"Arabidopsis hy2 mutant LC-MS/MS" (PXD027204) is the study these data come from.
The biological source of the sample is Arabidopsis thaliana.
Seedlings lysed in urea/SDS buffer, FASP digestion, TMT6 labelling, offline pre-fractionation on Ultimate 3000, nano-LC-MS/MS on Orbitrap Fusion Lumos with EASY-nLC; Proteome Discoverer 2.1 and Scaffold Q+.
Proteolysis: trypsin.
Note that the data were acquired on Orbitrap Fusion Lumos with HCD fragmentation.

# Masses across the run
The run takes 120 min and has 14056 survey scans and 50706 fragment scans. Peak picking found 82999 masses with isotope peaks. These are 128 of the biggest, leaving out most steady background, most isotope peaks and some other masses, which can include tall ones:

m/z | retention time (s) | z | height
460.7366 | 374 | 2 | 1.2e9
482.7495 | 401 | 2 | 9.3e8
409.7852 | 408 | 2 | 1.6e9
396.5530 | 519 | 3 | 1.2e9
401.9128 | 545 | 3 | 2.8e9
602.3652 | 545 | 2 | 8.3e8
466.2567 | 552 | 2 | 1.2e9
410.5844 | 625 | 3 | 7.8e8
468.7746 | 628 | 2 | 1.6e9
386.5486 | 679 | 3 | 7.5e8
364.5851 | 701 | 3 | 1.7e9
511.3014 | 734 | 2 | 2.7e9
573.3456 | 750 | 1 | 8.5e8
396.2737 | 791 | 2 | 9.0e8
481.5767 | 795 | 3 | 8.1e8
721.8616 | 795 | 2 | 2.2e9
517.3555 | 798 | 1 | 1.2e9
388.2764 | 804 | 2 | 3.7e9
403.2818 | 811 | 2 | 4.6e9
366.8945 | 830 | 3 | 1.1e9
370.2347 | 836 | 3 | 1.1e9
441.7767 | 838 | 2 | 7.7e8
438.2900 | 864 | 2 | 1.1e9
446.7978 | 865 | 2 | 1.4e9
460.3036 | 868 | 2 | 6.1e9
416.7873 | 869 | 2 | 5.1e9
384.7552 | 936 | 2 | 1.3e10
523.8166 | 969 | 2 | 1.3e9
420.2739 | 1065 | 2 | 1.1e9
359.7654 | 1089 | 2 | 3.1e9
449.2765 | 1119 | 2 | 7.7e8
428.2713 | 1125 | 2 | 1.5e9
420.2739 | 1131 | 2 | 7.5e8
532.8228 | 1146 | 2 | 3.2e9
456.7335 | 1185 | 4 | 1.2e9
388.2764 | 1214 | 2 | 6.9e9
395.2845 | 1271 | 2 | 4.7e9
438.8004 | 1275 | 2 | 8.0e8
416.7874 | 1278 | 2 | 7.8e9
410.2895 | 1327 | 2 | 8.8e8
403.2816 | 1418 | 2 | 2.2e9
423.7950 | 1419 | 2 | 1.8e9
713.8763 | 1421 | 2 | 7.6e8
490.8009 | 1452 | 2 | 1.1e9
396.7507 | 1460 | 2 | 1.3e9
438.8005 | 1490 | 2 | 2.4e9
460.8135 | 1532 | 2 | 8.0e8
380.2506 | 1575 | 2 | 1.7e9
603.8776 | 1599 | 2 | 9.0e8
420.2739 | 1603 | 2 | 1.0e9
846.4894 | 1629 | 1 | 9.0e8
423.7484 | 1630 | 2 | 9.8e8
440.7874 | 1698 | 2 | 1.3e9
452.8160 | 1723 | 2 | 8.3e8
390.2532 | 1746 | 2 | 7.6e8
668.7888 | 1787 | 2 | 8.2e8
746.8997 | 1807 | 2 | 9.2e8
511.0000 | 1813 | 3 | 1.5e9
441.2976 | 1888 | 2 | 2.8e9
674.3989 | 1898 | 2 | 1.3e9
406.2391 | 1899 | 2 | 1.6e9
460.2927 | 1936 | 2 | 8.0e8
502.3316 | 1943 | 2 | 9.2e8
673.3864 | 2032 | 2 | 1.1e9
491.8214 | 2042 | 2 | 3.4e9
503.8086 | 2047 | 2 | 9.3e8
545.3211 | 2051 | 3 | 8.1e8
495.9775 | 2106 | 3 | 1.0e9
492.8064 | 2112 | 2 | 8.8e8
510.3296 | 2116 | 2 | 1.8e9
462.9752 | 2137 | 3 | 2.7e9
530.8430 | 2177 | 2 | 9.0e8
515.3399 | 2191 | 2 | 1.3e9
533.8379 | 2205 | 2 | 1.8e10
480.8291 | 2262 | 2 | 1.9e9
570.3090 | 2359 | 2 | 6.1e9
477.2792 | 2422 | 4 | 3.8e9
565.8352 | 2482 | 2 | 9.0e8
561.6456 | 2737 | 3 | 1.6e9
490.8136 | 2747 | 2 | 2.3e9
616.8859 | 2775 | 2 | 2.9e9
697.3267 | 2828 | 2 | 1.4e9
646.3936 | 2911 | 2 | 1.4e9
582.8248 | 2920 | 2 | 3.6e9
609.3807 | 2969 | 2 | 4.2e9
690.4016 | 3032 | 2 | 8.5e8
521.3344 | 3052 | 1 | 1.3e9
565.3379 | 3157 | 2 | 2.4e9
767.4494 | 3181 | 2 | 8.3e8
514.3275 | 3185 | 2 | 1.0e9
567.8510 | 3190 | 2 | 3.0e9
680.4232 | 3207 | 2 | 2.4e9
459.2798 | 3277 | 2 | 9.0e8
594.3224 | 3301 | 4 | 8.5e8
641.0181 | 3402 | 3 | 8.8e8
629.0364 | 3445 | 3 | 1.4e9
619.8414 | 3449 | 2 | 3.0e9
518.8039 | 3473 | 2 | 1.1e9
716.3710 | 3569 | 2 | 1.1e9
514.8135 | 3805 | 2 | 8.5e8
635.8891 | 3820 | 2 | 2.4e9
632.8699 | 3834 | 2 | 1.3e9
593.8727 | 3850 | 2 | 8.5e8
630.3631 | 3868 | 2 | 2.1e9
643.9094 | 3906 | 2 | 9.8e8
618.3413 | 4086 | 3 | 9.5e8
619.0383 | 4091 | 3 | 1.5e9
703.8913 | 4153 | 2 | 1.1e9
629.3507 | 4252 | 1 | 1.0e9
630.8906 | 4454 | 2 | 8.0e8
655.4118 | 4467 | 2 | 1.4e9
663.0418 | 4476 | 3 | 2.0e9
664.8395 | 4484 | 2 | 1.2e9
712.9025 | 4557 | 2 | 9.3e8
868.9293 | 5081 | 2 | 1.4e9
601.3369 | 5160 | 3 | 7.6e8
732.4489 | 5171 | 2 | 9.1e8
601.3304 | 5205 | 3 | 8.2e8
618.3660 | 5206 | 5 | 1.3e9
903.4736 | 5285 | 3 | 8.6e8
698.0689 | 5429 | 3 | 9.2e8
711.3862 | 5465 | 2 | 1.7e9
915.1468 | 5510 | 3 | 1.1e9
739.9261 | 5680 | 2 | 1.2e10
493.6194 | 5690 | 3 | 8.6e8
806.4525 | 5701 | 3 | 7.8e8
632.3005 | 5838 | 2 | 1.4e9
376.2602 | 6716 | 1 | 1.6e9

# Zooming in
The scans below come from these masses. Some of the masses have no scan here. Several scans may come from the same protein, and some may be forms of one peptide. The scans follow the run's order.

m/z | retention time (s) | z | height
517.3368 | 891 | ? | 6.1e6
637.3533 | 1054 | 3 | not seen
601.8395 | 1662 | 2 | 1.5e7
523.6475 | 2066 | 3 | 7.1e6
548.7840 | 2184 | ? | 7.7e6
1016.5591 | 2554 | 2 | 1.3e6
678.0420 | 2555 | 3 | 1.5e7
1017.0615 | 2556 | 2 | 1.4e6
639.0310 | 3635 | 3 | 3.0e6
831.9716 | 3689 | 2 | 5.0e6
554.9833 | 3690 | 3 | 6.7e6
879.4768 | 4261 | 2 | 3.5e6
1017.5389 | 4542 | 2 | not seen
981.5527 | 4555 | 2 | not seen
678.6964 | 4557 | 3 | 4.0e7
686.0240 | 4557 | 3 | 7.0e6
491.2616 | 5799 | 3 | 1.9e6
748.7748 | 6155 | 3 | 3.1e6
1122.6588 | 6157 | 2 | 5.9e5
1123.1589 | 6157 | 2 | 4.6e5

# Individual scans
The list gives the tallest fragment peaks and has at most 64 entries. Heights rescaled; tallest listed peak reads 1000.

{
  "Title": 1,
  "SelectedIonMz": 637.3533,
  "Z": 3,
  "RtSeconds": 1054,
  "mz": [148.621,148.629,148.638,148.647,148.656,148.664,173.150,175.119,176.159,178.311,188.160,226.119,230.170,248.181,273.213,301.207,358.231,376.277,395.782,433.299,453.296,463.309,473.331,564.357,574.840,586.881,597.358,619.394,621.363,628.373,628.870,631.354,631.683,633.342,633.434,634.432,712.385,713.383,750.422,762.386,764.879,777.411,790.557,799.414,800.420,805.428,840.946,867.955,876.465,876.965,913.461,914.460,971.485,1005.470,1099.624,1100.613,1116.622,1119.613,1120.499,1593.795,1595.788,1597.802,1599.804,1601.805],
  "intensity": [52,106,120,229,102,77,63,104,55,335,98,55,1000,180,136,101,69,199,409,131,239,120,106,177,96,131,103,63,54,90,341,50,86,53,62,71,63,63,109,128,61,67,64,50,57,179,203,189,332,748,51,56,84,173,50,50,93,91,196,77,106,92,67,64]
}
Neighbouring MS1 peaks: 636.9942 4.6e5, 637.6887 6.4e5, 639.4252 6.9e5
Interpretation: (tmt)-AGSSTEQDDK(tmt)GK(tmt) [near certain, 99%]
Source protein: Nuclear pore complex protein NUP35 (NUP35, O04326)
Identified fragments:
* 376.277 = y1
* 433.299 = y2
* 790.557 = y3
* 395.782 = y3^2
* 453.296 = y4^2
* 574.840 = y6^2
* 805.428 = y11^2
* 301.207 = b1
* 358.231 = b2
* 633.342 = b5
* 762.386 = b6
* 1005.470 = b8
* 1120.499 = b9
* 273.213 = a1
* 631.354 = p-18^3
* 631.683 = p-17^3
* 230.170 = tag ion

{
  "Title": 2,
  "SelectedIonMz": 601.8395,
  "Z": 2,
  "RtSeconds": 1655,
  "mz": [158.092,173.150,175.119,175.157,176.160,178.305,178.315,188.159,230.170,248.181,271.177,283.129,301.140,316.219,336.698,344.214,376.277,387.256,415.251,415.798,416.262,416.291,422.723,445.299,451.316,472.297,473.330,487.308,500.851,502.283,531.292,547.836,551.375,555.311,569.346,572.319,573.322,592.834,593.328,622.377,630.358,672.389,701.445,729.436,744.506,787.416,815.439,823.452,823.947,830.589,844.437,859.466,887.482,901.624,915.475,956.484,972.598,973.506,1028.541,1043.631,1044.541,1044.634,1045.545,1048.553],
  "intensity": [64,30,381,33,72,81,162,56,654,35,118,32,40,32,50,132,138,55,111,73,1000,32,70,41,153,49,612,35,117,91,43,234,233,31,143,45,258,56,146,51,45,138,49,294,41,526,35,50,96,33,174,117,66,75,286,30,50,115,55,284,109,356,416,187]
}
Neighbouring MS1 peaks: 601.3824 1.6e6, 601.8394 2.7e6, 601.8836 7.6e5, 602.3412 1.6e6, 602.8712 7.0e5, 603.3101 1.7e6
Interpretation: (tmt)-NASAVDGAIR [near certain, 99%]
Source protein: ABC transporter I family member 21 (ABCI21, Q9XF19)
Identified fragments:
* 175.119 = y1
* 416.262 = y4
* 531.292 = y5
* 630.358 = y6
* 859.466 = y9
* 344.214 = b1
* 415.251 = b2
* 502.283 = b3
* 573.322 = b4
* 672.389 = b5
* 787.416 = b6
* 844.437 = b7
* 915.475 = b8
* 158.092 = y1-17
* 271.177 = y2-17
* 555.311 = b4-18
* 316.219 = a1
* 387.256 = a2
* 887.482 = a8
* 592.834 = p-18^2
* 593.328 = p-17^2
* 230.170 = tag ion

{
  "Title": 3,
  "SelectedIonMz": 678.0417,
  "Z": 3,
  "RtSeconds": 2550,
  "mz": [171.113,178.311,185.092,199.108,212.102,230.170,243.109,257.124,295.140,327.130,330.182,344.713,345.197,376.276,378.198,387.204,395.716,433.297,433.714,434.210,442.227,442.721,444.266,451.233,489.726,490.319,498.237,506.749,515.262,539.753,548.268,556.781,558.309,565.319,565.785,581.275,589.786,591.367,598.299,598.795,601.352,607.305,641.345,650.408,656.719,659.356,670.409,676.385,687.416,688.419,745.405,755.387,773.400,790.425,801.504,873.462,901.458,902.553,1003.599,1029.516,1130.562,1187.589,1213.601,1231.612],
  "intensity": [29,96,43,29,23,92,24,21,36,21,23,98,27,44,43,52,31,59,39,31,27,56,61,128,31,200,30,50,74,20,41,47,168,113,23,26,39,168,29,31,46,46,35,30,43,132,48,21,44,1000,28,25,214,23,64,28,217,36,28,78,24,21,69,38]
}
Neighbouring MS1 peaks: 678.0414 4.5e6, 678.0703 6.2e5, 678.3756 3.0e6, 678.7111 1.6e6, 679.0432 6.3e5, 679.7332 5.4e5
Interpretation: (tmt)-DVNTNQQTTLPTGGK(tmt) [near certain, 99%]
Source protein: Auxin efflux carrier component 3 (PIN3, Q9S7Z8)
Identified fragments:
* 376.276 = y1
* 433.297 = y2
* 490.319 = y3
* 591.367 = y4
* 688.419 = y5
* 344.713 = y5^2
* 801.504 = y6
* 902.553 = y7
* 1003.599 = y8
* 345.197 = b1
* 444.266 = b2
* 558.309 = b3
* 659.356 = b4
* 773.400 = b5
* 901.458 = b6
* 1029.516 = b7
* 1130.562 = b8
* 1231.612 = b9
* 670.409 = y5-18
* 641.345 = b4-18
* 755.387 = b5-18
* 1213.601 = b9-18
* 745.405 = a5
* 873.462 = a6
* 171.113 = internal-PT-28
* 199.108 = internal-PT
* 243.109 = internal-NQ
* 257.124 = internal-QQ
* 230.170 = tag ion

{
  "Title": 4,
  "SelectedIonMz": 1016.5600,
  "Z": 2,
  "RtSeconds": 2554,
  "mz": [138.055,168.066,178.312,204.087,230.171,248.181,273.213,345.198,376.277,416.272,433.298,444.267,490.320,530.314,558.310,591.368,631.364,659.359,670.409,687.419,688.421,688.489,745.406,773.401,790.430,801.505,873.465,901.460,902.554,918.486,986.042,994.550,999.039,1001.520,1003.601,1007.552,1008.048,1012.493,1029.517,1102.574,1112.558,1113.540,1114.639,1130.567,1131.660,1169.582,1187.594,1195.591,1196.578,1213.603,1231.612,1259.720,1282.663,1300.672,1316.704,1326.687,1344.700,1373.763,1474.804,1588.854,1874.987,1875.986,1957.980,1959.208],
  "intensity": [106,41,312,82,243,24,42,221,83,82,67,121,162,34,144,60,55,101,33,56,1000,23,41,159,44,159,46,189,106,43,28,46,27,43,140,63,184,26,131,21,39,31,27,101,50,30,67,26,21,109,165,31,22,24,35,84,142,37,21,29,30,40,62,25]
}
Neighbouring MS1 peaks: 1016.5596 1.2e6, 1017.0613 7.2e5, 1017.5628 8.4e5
Same neutral mass as scan 3, at another charge and at about the same time. Recurring here: scan 3's y1, y2, y3, y4, y5, y6, y7 and y8.
Interpretation: (tmt)-DVNTNQQTTLPTGGK(tmt) [near certain, 99%]
Source protein: Auxin efflux carrier component 3 (PIN3, Q9S7Z8)
Identified fragments:
* 376.277 = y1
* 433.298 = y2
* 490.320 = y3
* 591.368 = y4
* 688.421 = y5
* 801.505 = y6
* 902.554 = y7
* 1003.601 = y8
* 1131.660 = y9
* 1259.720 = y10
* 1373.763 = y11
* 1474.804 = y12
* 1588.854 = y13
* 345.198 = b1
* 444.267 = b2
* 558.310 = b3
* 659.359 = b4
* 773.401 = b5
* 901.460 = b6
* 1029.517 = b7
* 1130.567 = b8
* 1231.612 = b9
* 1344.700 = b10
* 670.409 = y5-18
* 1114.639 = y9-17
* 1012.493 = b7-17
* 1112.558 = b8-18
* 1113.540 = b8-17
* 1213.603 = b9-18
* 1326.687 = b10-18
* 416.272 = a2
* 530.314 = a3
* 631.364 = a4
* 745.406 = a5
* 873.465 = a6
* 1001.520 = a7
* 1102.574 = a8
* 1316.704 = a10
* 1007.552 = p-18^2
* 1008.048 = p-17^2
* 230.171 = tag ion

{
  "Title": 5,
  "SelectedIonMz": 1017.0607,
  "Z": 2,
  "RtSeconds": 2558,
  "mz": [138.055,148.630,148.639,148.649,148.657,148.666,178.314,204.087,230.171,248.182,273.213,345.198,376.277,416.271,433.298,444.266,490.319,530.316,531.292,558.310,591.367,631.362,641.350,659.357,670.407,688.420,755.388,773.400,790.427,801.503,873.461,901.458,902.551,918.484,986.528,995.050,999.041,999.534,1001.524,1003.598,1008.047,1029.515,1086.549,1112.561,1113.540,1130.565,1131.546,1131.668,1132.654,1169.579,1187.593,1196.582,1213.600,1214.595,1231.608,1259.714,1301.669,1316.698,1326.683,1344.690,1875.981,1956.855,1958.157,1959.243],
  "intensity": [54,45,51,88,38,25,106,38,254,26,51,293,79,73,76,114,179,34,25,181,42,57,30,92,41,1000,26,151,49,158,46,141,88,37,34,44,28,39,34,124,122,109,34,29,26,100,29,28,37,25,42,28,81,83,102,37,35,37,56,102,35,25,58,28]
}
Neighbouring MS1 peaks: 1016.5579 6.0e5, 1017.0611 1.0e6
Interpretation: (tmt)-DVNTNQQTTLPTGGK(tmt) isolated at M+1 [near certain, 99%]
Source protein: Auxin efflux carrier component 3 (PIN3, Q9S7Z8)
Identified fragments:
* 376.277 = y1
* 433.298 = y2
* 490.319 = y3
* 591.367 = y4
* 688.420 = y5
* 801.503 = y6
* 902.551 = y7
* 1003.598 = y8
* 1131.668 = y9
* 1259.714 = y10
* 345.198 = b1
* 444.266 = b2
* 558.310 = b3
* 659.357 = b4
* 773.400 = b5
* 901.458 = b6
* 1029.515 = b7
* 1130.565 = b8
* 1231.608 = b9
* 1344.690 = b10
* 670.407 = y5-18
* 641.350 = b4-18
* 755.388 = b5-18
* 1112.561 = b8-18
* 1113.540 = b8-17
* 1213.600 = b9-18
* 1214.595 = b9-17
* 1326.683 = b10-18
* 416.271 = a2
* 530.316 = a3
* 631.362 = a4
* 873.461 = a6
* 1001.524 = a7
* 1316.698 = a10
* 1008.047 = p-17^2
* 230.171 = tag ion

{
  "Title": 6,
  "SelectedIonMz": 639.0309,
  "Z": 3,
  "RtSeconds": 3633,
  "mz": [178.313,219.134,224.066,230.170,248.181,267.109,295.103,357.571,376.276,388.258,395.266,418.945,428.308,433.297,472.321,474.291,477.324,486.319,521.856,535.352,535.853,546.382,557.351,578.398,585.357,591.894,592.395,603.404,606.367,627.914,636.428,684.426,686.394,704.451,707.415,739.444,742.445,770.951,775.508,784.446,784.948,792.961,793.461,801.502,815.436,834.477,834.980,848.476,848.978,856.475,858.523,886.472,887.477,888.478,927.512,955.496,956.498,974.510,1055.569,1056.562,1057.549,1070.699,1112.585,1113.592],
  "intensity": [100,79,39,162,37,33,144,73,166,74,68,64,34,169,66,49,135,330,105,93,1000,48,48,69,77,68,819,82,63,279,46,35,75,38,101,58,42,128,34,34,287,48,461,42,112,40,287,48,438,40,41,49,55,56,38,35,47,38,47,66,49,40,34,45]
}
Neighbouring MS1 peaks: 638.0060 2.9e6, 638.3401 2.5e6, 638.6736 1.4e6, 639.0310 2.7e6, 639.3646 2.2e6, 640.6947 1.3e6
Interpretation: no peptide assigned
A peptide near this m/z would explain some peaks: (tmt)-VVEEEASTMTETK(tmt), charge 3, m/z 638.01; its peaks: y1 376.276, b2 428.308, y2 477.324, b3 557.351, y3 606.367, b4 686.394, y4 707.415, b5 815.436, b6 886.472

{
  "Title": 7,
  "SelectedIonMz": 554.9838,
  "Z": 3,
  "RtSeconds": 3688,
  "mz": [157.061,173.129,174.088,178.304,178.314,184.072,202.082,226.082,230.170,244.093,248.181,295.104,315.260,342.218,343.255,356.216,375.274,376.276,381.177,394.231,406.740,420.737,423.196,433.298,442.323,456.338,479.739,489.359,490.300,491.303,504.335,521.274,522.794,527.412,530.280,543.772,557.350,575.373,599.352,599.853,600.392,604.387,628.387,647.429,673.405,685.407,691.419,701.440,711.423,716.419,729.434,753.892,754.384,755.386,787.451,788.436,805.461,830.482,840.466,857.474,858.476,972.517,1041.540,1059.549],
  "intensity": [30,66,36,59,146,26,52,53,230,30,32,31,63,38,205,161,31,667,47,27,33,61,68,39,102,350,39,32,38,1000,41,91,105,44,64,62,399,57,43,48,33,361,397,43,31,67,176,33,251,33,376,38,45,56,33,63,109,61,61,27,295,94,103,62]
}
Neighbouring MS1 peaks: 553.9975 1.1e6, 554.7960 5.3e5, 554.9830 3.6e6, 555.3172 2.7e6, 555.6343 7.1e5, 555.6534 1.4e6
Interpretation: (tmt)-IVDATENSLDK(tmt) [near certain, 99%]
Source protein: Uncharacterized protein At2g30880 (At2g30880, O80853)
Identified fragments:
* 376.276 = y1
* 491.303 = y2
* 604.387 = y3
* 691.419 = y4
* 805.461 = y5
* 343.255 = b1
* 442.323 = b2
* 557.350 = b3
* 628.387 = b4
* 729.434 = b5
* 858.476 = b6
* 972.517 = b7
* 1059.549 = b8
* 673.405 = y4-18
* 787.451 = y5-18
* 788.436 = y5-17
* 394.231 = y5-18^2
* 711.423 = b5-18
* 840.466 = b6-18
* 1041.540 = b8-18
* 315.260 = a1
* 600.392 = a4
* 701.440 = a5
* 830.482 = a6
* 174.088 = internal-NS-28
* 184.072 = internal-NS-18
* 202.082 = internal-NS
* 226.082 = internal-EN-18
* 244.093 = internal-EN
* 230.170 = tag ion

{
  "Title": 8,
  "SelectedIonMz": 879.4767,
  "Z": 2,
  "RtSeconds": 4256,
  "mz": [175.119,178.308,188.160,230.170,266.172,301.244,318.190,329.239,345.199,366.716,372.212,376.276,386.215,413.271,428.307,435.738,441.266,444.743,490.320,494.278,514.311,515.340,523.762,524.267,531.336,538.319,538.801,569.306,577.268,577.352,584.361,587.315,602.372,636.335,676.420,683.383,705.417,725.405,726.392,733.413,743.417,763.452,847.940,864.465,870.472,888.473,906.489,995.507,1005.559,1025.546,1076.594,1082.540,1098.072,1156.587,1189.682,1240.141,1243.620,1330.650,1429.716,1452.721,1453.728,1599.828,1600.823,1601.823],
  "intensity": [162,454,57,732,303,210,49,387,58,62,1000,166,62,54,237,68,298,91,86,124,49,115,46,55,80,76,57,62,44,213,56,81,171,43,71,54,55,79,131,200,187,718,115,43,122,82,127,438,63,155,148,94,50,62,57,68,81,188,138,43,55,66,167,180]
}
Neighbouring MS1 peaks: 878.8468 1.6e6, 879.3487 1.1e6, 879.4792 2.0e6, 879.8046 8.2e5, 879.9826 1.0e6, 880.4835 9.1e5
Interpretation: (tmt)-VVSSMFN(deam)SVSNK(tmt) [near certain, 99%]
Source protein: UDP-glucose 6-dehydrogenase 2 (UGD2, Q9LIA8)
Identified fragments:
* 376.276 = y1
* 490.320 = y2
* 577.352 = y3
* 676.420 = y4
* 763.452 = y5
* 1025.546 = y7
* 1156.587 = y8
* 1243.620 = y9
* 1330.650 = y10
* 1429.716 = y11
* 329.239 = b1
* 428.307 = b2
* 515.340 = b3
* 602.372 = b4
* 733.413 = b5
* 995.507 = b7
* 1082.540 = b8
* 584.361 = b4-18
* 301.244 = a1
* 705.417 = a5
* 870.472 = p-18^2
* 230.170 = tag ion

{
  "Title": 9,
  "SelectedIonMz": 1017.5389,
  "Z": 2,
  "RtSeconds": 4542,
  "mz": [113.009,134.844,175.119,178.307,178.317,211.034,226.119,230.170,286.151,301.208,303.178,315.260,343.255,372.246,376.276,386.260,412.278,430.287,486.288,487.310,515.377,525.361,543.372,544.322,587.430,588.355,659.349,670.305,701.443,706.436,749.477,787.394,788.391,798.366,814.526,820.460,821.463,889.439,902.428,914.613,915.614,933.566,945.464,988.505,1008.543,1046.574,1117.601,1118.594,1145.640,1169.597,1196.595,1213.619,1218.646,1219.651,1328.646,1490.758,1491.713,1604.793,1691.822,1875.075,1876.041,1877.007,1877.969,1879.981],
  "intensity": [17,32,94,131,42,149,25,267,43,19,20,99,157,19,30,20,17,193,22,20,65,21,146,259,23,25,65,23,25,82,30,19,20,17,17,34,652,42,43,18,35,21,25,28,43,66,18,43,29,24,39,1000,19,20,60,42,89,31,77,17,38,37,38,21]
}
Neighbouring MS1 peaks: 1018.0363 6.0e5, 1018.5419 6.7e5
Interpretation: (tmt)-LSIYDPQVTEDQIQR [near certain, 99%]
Source protein: UDP-glucose 6-dehydrogenase 2 (UGD2, Q9LIA8)
Identified fragments:
* 175.119 = y1
* 303.178 = y2
* 544.322 = y4
* 659.349 = y5
* 788.391 = y6
* 889.439 = y7
* 988.505 = y8
* 1213.619 = y10
* 1328.646 = y11
* 1491.713 = y12
* 1604.793 = y13
* 1691.822 = y14
* 343.255 = b1
* 430.287 = b2
* 543.372 = b3
* 706.436 = b4
* 821.463 = b5
* 1046.574 = b7
* 1145.640 = b8
* 1490.758 = b11
* 286.151 = y2-17
* 1196.595 = y10-17
* 412.278 = b2-18
* 525.361 = b3-18
* 315.260 = a1
* 515.377 = a3
* 1008.543 = p-18^2
* 226.119 = internal-PQ
* 670.305 = internal-PQVTED
* 230.170 = tag ion

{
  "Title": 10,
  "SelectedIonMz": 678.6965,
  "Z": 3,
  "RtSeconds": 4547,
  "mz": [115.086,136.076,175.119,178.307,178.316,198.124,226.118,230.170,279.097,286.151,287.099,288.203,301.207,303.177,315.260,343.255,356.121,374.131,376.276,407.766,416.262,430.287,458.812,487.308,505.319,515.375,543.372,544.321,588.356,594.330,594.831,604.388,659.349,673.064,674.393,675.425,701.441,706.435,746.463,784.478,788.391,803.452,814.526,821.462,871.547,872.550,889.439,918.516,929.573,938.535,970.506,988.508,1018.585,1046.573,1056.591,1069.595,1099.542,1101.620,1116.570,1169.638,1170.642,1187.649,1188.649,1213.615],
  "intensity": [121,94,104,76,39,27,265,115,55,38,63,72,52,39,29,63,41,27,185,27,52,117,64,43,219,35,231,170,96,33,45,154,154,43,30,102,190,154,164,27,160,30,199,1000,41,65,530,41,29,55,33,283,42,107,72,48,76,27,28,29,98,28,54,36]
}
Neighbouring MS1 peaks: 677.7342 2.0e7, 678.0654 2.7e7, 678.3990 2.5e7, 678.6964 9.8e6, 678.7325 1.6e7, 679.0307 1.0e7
Same neutral mass as scan 9, in a different charge state and at about the same time. The peaks in common include scan 9's y1, y2, y4, y5, y6, y7, y8 and y10.
Interpretation: (tmt)-LSIYDPQVTEDQIQR [near certain, 99%]
Source protein: UDP-glucose 6-dehydrogenase 2 (UGD2, Q9LIA8)
Identified fragments:
* 175.119 = y1
* 303.177 = y2
* 416.262 = y3
* 544.321 = y4
* 659.349 = y5
* 788.391 = y6
* 889.439 = y7
* 988.508 = y8
* 1116.570 = y9
* 1213.615 = y10
* 343.255 = b1
* 430.287 = b2
* 543.372 = b3
* 706.435 = b4
* 821.462 = b5
* 918.516 = b6
* 1046.573 = b7
* 286.151 = y2-17
* 970.506 = y8-18
* 1099.542 = y9-17
* 803.452 = b5-18
* 315.260 = a1
* 515.375 = a3
* 1018.585 = a7
* 198.124 = internal-PQ-28
* 226.118 = internal-PQ
* 279.097 = internal-YD
* 136.076 = Y immonium
* 230.170 = tag ion
Probable second peptide in the scan: (tmt)-GVTTIIGGGDSVAAVEK(tmt), charge 3, m/z 678.06; its peaks: y1 376.276, b3 487.308, y2 505.319, b4 588.356, y3 604.388, y4 675.425, b5 701.441, y5 746.463, b6 814.526, b7 871.547, b11 1187.649

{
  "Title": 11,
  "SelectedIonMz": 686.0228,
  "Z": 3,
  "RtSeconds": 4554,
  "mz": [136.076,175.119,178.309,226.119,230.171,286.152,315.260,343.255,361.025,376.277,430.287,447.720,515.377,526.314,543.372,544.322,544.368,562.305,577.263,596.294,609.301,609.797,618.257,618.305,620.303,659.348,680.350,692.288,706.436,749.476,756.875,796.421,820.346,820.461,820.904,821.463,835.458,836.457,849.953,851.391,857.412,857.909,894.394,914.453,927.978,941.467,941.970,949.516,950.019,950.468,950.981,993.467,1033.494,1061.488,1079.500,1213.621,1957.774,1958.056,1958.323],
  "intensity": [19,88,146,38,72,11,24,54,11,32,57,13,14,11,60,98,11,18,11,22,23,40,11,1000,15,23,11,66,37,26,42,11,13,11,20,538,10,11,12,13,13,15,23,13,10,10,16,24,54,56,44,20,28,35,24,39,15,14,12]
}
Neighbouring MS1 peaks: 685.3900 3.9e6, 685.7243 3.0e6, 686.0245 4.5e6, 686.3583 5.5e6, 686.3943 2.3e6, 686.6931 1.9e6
Relative to scan 10, the neutral mass is about 21.98 Da heavier. Shared peaks include that scan's b1, b2, b3, b4, b5, y1, y4 and y5.
Interpretation: (tmt)-LSIYDPQVTEDQIQR, carrying a sodium ion in place of a proton (+21.982 Da) at an undetermined site [very likely, 90%]
Source protein: UDP-glucose 6-dehydrogenase 2 (UGD2, Q9LIA8)
Identified fragments:
* 175.119 = y1
* 544.322 = y4
* 659.348 = y5
* 618.305 = y10^2
* 857.412 = y14^2
* 343.255 = b1
* 430.287 = b2
* 543.372 = b3
* 706.436 = b4
* 821.463 = b5
* 286.152 = y2-17
* 526.314 = y4-18
* 894.394 = y7-17
* 993.467 = y8-17
* 609.301 = y10-18^2
* 609.797 = y10-17^2
* 315.260 = a1
* 515.377 = a3
* 680.350 = p-17^3
* 226.119 = internal-PQ
* 577.263 = internal-PQVTE(na)
* 692.288 = internal-PQVTE(na)D
* 136.076 = Y immonium
* 230.171 = tag ion
* 857.909 = y14^2 13C

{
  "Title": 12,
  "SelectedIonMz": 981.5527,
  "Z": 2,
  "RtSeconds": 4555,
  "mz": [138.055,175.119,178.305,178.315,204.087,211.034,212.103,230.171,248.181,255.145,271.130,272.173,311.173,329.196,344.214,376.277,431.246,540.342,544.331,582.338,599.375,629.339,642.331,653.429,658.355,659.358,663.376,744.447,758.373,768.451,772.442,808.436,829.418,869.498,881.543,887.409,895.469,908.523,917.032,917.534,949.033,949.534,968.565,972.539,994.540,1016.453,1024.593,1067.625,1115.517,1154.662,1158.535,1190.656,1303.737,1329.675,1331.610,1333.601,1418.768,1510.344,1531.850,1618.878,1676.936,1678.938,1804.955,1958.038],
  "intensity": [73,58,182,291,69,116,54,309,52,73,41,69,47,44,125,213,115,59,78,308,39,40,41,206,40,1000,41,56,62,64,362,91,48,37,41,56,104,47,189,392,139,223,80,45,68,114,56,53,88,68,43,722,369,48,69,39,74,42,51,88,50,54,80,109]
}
Interpretation: (tmt)-NSLDIPVVSPEPNVPR [near certain, 99%]
Source protein: Uncharacterized protein At2g30880 (At2g30880, O80853)
Identified fragments:
* 175.119 = y1
* 272.173 = y2
* 582.338 = y5
* 808.436 = y7
* 895.469 = y8
* 994.540 = y9
* 1190.656 = y11
* 1303.737 = y12
* 1418.768 = y13
* 1531.850 = y14
* 1618.878 = y15
* 344.214 = b1
* 431.246 = b2
* 544.331 = b3
* 659.358 = b4
* 772.442 = b5
* 869.498 = b6
* 968.565 = b7
* 1067.625 = b8
* 1154.662 = b9
* 255.145 = y2-17
* 642.331 = b4-17
* 744.447 = a5
* 972.539 = p-18^2
* 212.103 = internal-PN
* 311.173 = internal-PNV
* 230.171 = tag ion

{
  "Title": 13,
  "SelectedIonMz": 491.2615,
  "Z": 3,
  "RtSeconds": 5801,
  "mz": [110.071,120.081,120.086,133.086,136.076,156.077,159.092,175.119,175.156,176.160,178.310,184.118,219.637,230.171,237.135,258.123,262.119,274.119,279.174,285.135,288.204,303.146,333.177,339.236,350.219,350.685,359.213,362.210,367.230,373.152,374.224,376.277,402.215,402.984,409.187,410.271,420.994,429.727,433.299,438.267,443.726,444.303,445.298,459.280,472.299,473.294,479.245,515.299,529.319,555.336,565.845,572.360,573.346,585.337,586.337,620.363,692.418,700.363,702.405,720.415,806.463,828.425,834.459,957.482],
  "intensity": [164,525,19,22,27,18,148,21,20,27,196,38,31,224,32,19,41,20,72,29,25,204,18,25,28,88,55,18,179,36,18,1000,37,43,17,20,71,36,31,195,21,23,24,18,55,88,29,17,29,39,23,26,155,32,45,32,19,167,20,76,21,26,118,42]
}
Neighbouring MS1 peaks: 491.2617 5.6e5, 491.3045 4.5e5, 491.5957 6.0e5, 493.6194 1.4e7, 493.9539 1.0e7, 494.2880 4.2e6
Interpretation: (tmt)-HAFDWALVHF [near certain, 99%]
Source protein: Adenine nucleotide alpha hydrolases-like superfamily protein (RD2, Q94II5)
Identified fragments:
* 303.146 = y2
* 402.215 = y3
* 515.299 = y4
* 586.337 = y5
* 367.230 = b1
* 184.118 = b1^2
* 438.267 = b2
* 219.637 = b2^2
* 585.337 = b3
* 700.363 = b4
* 350.685 = b4^2
* 443.726 = b5^2
* 957.482 = b6
* 479.245 = b6^2
* 285.135 = y2-18
* 339.236 = a1
* 410.271 = a2
* 237.135 = internal-VH
* 258.123 = internal-WA
* 350.219 = internal-LVH
* 373.152 = internal-DWA
* 110.071 = H immonium
* 120.081 = F immonium
* 159.092 = W immonium
* 230.171 = tag ion

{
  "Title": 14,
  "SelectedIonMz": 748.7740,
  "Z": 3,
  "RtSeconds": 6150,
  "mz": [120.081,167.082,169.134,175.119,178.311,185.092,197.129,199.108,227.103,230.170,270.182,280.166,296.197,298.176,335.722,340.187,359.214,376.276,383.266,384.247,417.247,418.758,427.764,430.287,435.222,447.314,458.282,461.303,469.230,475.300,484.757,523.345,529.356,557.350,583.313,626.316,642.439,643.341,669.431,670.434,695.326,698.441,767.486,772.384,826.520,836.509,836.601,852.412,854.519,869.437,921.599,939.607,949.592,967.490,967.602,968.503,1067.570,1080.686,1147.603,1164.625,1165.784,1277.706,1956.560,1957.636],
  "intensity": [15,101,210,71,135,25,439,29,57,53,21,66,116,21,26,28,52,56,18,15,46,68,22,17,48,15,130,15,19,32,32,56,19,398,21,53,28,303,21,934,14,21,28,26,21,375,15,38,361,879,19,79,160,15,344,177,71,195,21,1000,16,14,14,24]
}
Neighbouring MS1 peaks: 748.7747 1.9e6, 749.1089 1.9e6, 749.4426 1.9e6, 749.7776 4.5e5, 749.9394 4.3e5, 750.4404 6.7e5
Interpretation: (tmt)-EVVLPSLIPVVPEPELER [near certain, 99%]
Source protein: Adenine nucleotide alpha hydrolases-like superfamily protein (RD2, Q94II5)
Identified fragments:
* 175.119 = y1
* 417.247 = y3
* 643.341 = y5
* 772.384 = y6
* 869.437 = y7
* 435.222 = y7^2
* 968.503 = y8
* 484.757 = y8^2
* 1067.570 = y9
* 1164.625 = y10
* 1277.706 = y11
* 359.214 = b1
* 458.282 = b2
* 557.350 = b3
* 670.434 = b4
* 767.486 = b5
* 854.519 = b6
* 967.602 = b7
* 1080.686 = b8
* 626.316 = y5-17
* 852.412 = y7-17
* 1147.603 = y10-17
* 836.509 = b6-18
* 949.592 = b7-18
* 430.287 = a2
* 529.356 = a3
* 642.439 = a4
* 826.520 = a6
* 939.607 = a7
* 167.082 = internal-PS-18
* 169.134 = internal-PV-28
* 185.092 = internal-PS
* 197.129 = internal-PV
* 199.108 = internal-PE-28
* 227.103 = internal-PE
* 280.166 = internal-LPS-18
* 296.197 = internal-PVV
* 298.176 = internal-LPS
* 340.187 = internal-PEL
* 469.230 = internal-EPEL
* 695.326 = internal-PEPELE
* 230.170 = tag ion

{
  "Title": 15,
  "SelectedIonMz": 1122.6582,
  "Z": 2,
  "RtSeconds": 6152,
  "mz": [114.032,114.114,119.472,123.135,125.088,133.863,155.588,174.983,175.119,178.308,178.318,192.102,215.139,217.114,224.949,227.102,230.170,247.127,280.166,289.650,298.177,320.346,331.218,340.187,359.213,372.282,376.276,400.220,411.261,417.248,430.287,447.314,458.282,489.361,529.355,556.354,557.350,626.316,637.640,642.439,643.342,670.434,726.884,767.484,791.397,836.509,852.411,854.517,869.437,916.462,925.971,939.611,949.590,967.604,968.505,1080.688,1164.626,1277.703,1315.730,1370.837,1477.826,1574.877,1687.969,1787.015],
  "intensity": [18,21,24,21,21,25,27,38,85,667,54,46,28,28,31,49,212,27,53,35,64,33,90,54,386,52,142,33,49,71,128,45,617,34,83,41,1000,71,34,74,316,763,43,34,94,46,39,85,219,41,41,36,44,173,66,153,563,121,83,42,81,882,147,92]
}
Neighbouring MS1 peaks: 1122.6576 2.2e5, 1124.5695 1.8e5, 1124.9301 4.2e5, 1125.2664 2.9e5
The same neutral mass as scan 14, in a different charge state and at about the same time. Shared peaks include scan 14's b8, y1, y3, y5, y7, y8, y10 and y11.
Interpretation: (tmt)-EVVLPSLIPVVPEPELER [near certain, 99%]
Source protein: Adenine nucleotide alpha hydrolases-like superfamily protein (RD2, Q94II5)
Identified fragments:
* 175.119 = y1
* 417.248 = y3
* 643.342 = y5
* 869.437 = y7
* 968.505 = y8
* 1164.626 = y10
* 1277.703 = y11
* 1477.826 = y13
* 1574.877 = y14
* 1687.969 = y15
* 359.213 = b1
* 458.282 = b2
* 557.350 = b3
* 670.434 = b4
* 767.484 = b5
* 854.517 = b6
* 967.604 = b7
* 1080.688 = b8
* 400.220 = y3-17
* 626.316 = y5-17
* 852.411 = y7-17
* 836.509 = b6-18
* 949.590 = b7-18
* 331.218 = a1
* 430.287 = a2
* 529.355 = a3
* 642.439 = a4
* 939.611 = a7
* 227.102 = internal-PE
* 280.166 = internal-LPS-18
* 298.177 = internal-LPS
* 340.187 = internal-PEL
* 411.261 = internal-LPSL
* 230.170 = tag ion

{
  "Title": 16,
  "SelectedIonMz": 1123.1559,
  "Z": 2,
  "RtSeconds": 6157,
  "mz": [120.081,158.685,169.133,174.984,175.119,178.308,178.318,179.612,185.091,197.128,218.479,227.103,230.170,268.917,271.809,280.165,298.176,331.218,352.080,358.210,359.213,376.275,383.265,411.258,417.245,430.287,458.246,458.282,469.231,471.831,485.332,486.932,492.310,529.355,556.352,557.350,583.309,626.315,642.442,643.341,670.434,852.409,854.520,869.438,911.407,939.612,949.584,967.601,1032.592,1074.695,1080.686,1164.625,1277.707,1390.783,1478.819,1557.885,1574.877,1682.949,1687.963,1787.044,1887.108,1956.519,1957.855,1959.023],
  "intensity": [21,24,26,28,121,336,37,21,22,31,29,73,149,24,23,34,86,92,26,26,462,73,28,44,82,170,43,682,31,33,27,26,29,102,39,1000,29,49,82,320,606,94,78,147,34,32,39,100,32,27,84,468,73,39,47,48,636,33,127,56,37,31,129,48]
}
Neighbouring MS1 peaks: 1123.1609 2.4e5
Interpretation: (tmt)-EVVLPSLIPVVPEPELER isolated at M+1 [near certain, 99%]
Source protein: Adenine nucleotide alpha hydrolases-like superfamily protein (RD2, Q94II5)
Identified fragments:
* 175.119 = y1
* 417.245 = y3
* 643.341 = y5
* 869.438 = y7
* 1164.625 = y10
* 1277.707 = y11
* 1390.783 = y12
* 1574.877 = y14
* 1687.963 = y15
* 1787.044 = y16
* 359.213 = b1
* 458.282 = b2
* 557.350 = b3
* 670.434 = b4
* 854.520 = b6
* 967.601 = b7
* 1080.686 = b8
* 626.315 = y5-17
* 852.409 = y7-17
* 949.584 = b7-18
* 331.218 = a1
* 430.287 = a2
* 529.355 = a3
* 642.442 = a4
* 939.612 = a7
* 169.133 = internal-PV-28
* 185.091 = internal-PS
* 197.128 = internal-PV
* 227.103 = internal-PE
* 280.165 = internal-LPS-18
* 298.176 = internal-LPS
* 411.258 = internal-LPSL
* 469.231 = internal-EPEL
* 230.170 = tag ion

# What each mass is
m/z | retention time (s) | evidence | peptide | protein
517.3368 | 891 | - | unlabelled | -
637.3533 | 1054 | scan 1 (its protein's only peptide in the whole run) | (tmt)-AGSSTEQDDK(tmt)GK(tmt) | NUP35 (rests on one peptide)
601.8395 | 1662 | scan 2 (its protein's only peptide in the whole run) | (tmt)-NASAVDGAIR | ABCI21 (rests on one peptide)
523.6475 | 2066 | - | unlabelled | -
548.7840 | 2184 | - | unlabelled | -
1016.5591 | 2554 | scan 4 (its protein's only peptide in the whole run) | (tmt)-DVNTNQQTTLPTGGK(tmt) | PIN3 (rests on one peptide)
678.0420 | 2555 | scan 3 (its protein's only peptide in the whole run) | (tmt)-DVNTNQQTTLPTGGK(tmt) | PIN3 (rests on one peptide)
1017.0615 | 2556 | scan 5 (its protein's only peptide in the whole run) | (tmt)-DVNTNQQTTLPTGGK(tmt) isolated at M+1 | PIN3 (rests on one peptide)
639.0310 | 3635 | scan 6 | unlabelled | -
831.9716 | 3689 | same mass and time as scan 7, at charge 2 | (tmt)-IVDATENSLDK(tmt) | Uncharacterized protein At2g30880 (O80853)
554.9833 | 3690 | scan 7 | (tmt)-IVDATENSLDK(tmt) | Uncharacterized protein At2g30880 (O80853)
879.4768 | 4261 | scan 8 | (tmt)-VVSSMFN(deam)SVSNK(tmt) | UGD2
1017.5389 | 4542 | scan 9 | (tmt)-LSIYDPQVTEDQIQR | UGD2
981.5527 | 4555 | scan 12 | (tmt)-NSLDIPVVSPEPNVPR | Uncharacterized protein At2g30880 (O80853)
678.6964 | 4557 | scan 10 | (tmt)-LSIYDPQVTEDQIQR | UGD2
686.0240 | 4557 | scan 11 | (tmt)-LSIYDPQVTEDQIQR, carrying a sodium ion in place of a proton (+21.982 Da) at an undetermined site | UGD2
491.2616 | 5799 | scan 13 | (tmt)-HAFDWALVHF | RD2
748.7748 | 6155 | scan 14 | (tmt)-EVVLPSLIPVVPEPELER | RD2
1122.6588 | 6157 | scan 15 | (tmt)-EVVLPSLIPVVPEPELER | RD2
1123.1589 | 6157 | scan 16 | (tmt)-EVVLPSLIPVVPEPELER isolated at M+1 | RD2

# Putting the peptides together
- Scans 7 and 12: 2 peptides of Uncharacterized protein At2g30880 (At2g30880, O80853). These scans cover residues 60-70 and 507-522 of its 534 residues.
- Scans 8, 9, 10 and 11: 2 peptides of UDP-glucose 6-dehydrogenase 2 (UGD2, Q9LIA8). These scans cover residues 314-325 and 360-374 of its 480 residues.
- Scans 13, 14, 15 and 16: 2 peptides of Adenine nucleotide alpha hydrolases-like superfamily protein (RD2, Q94II5). These scans cover residues 14-31 and 54-63 of its 193 residues.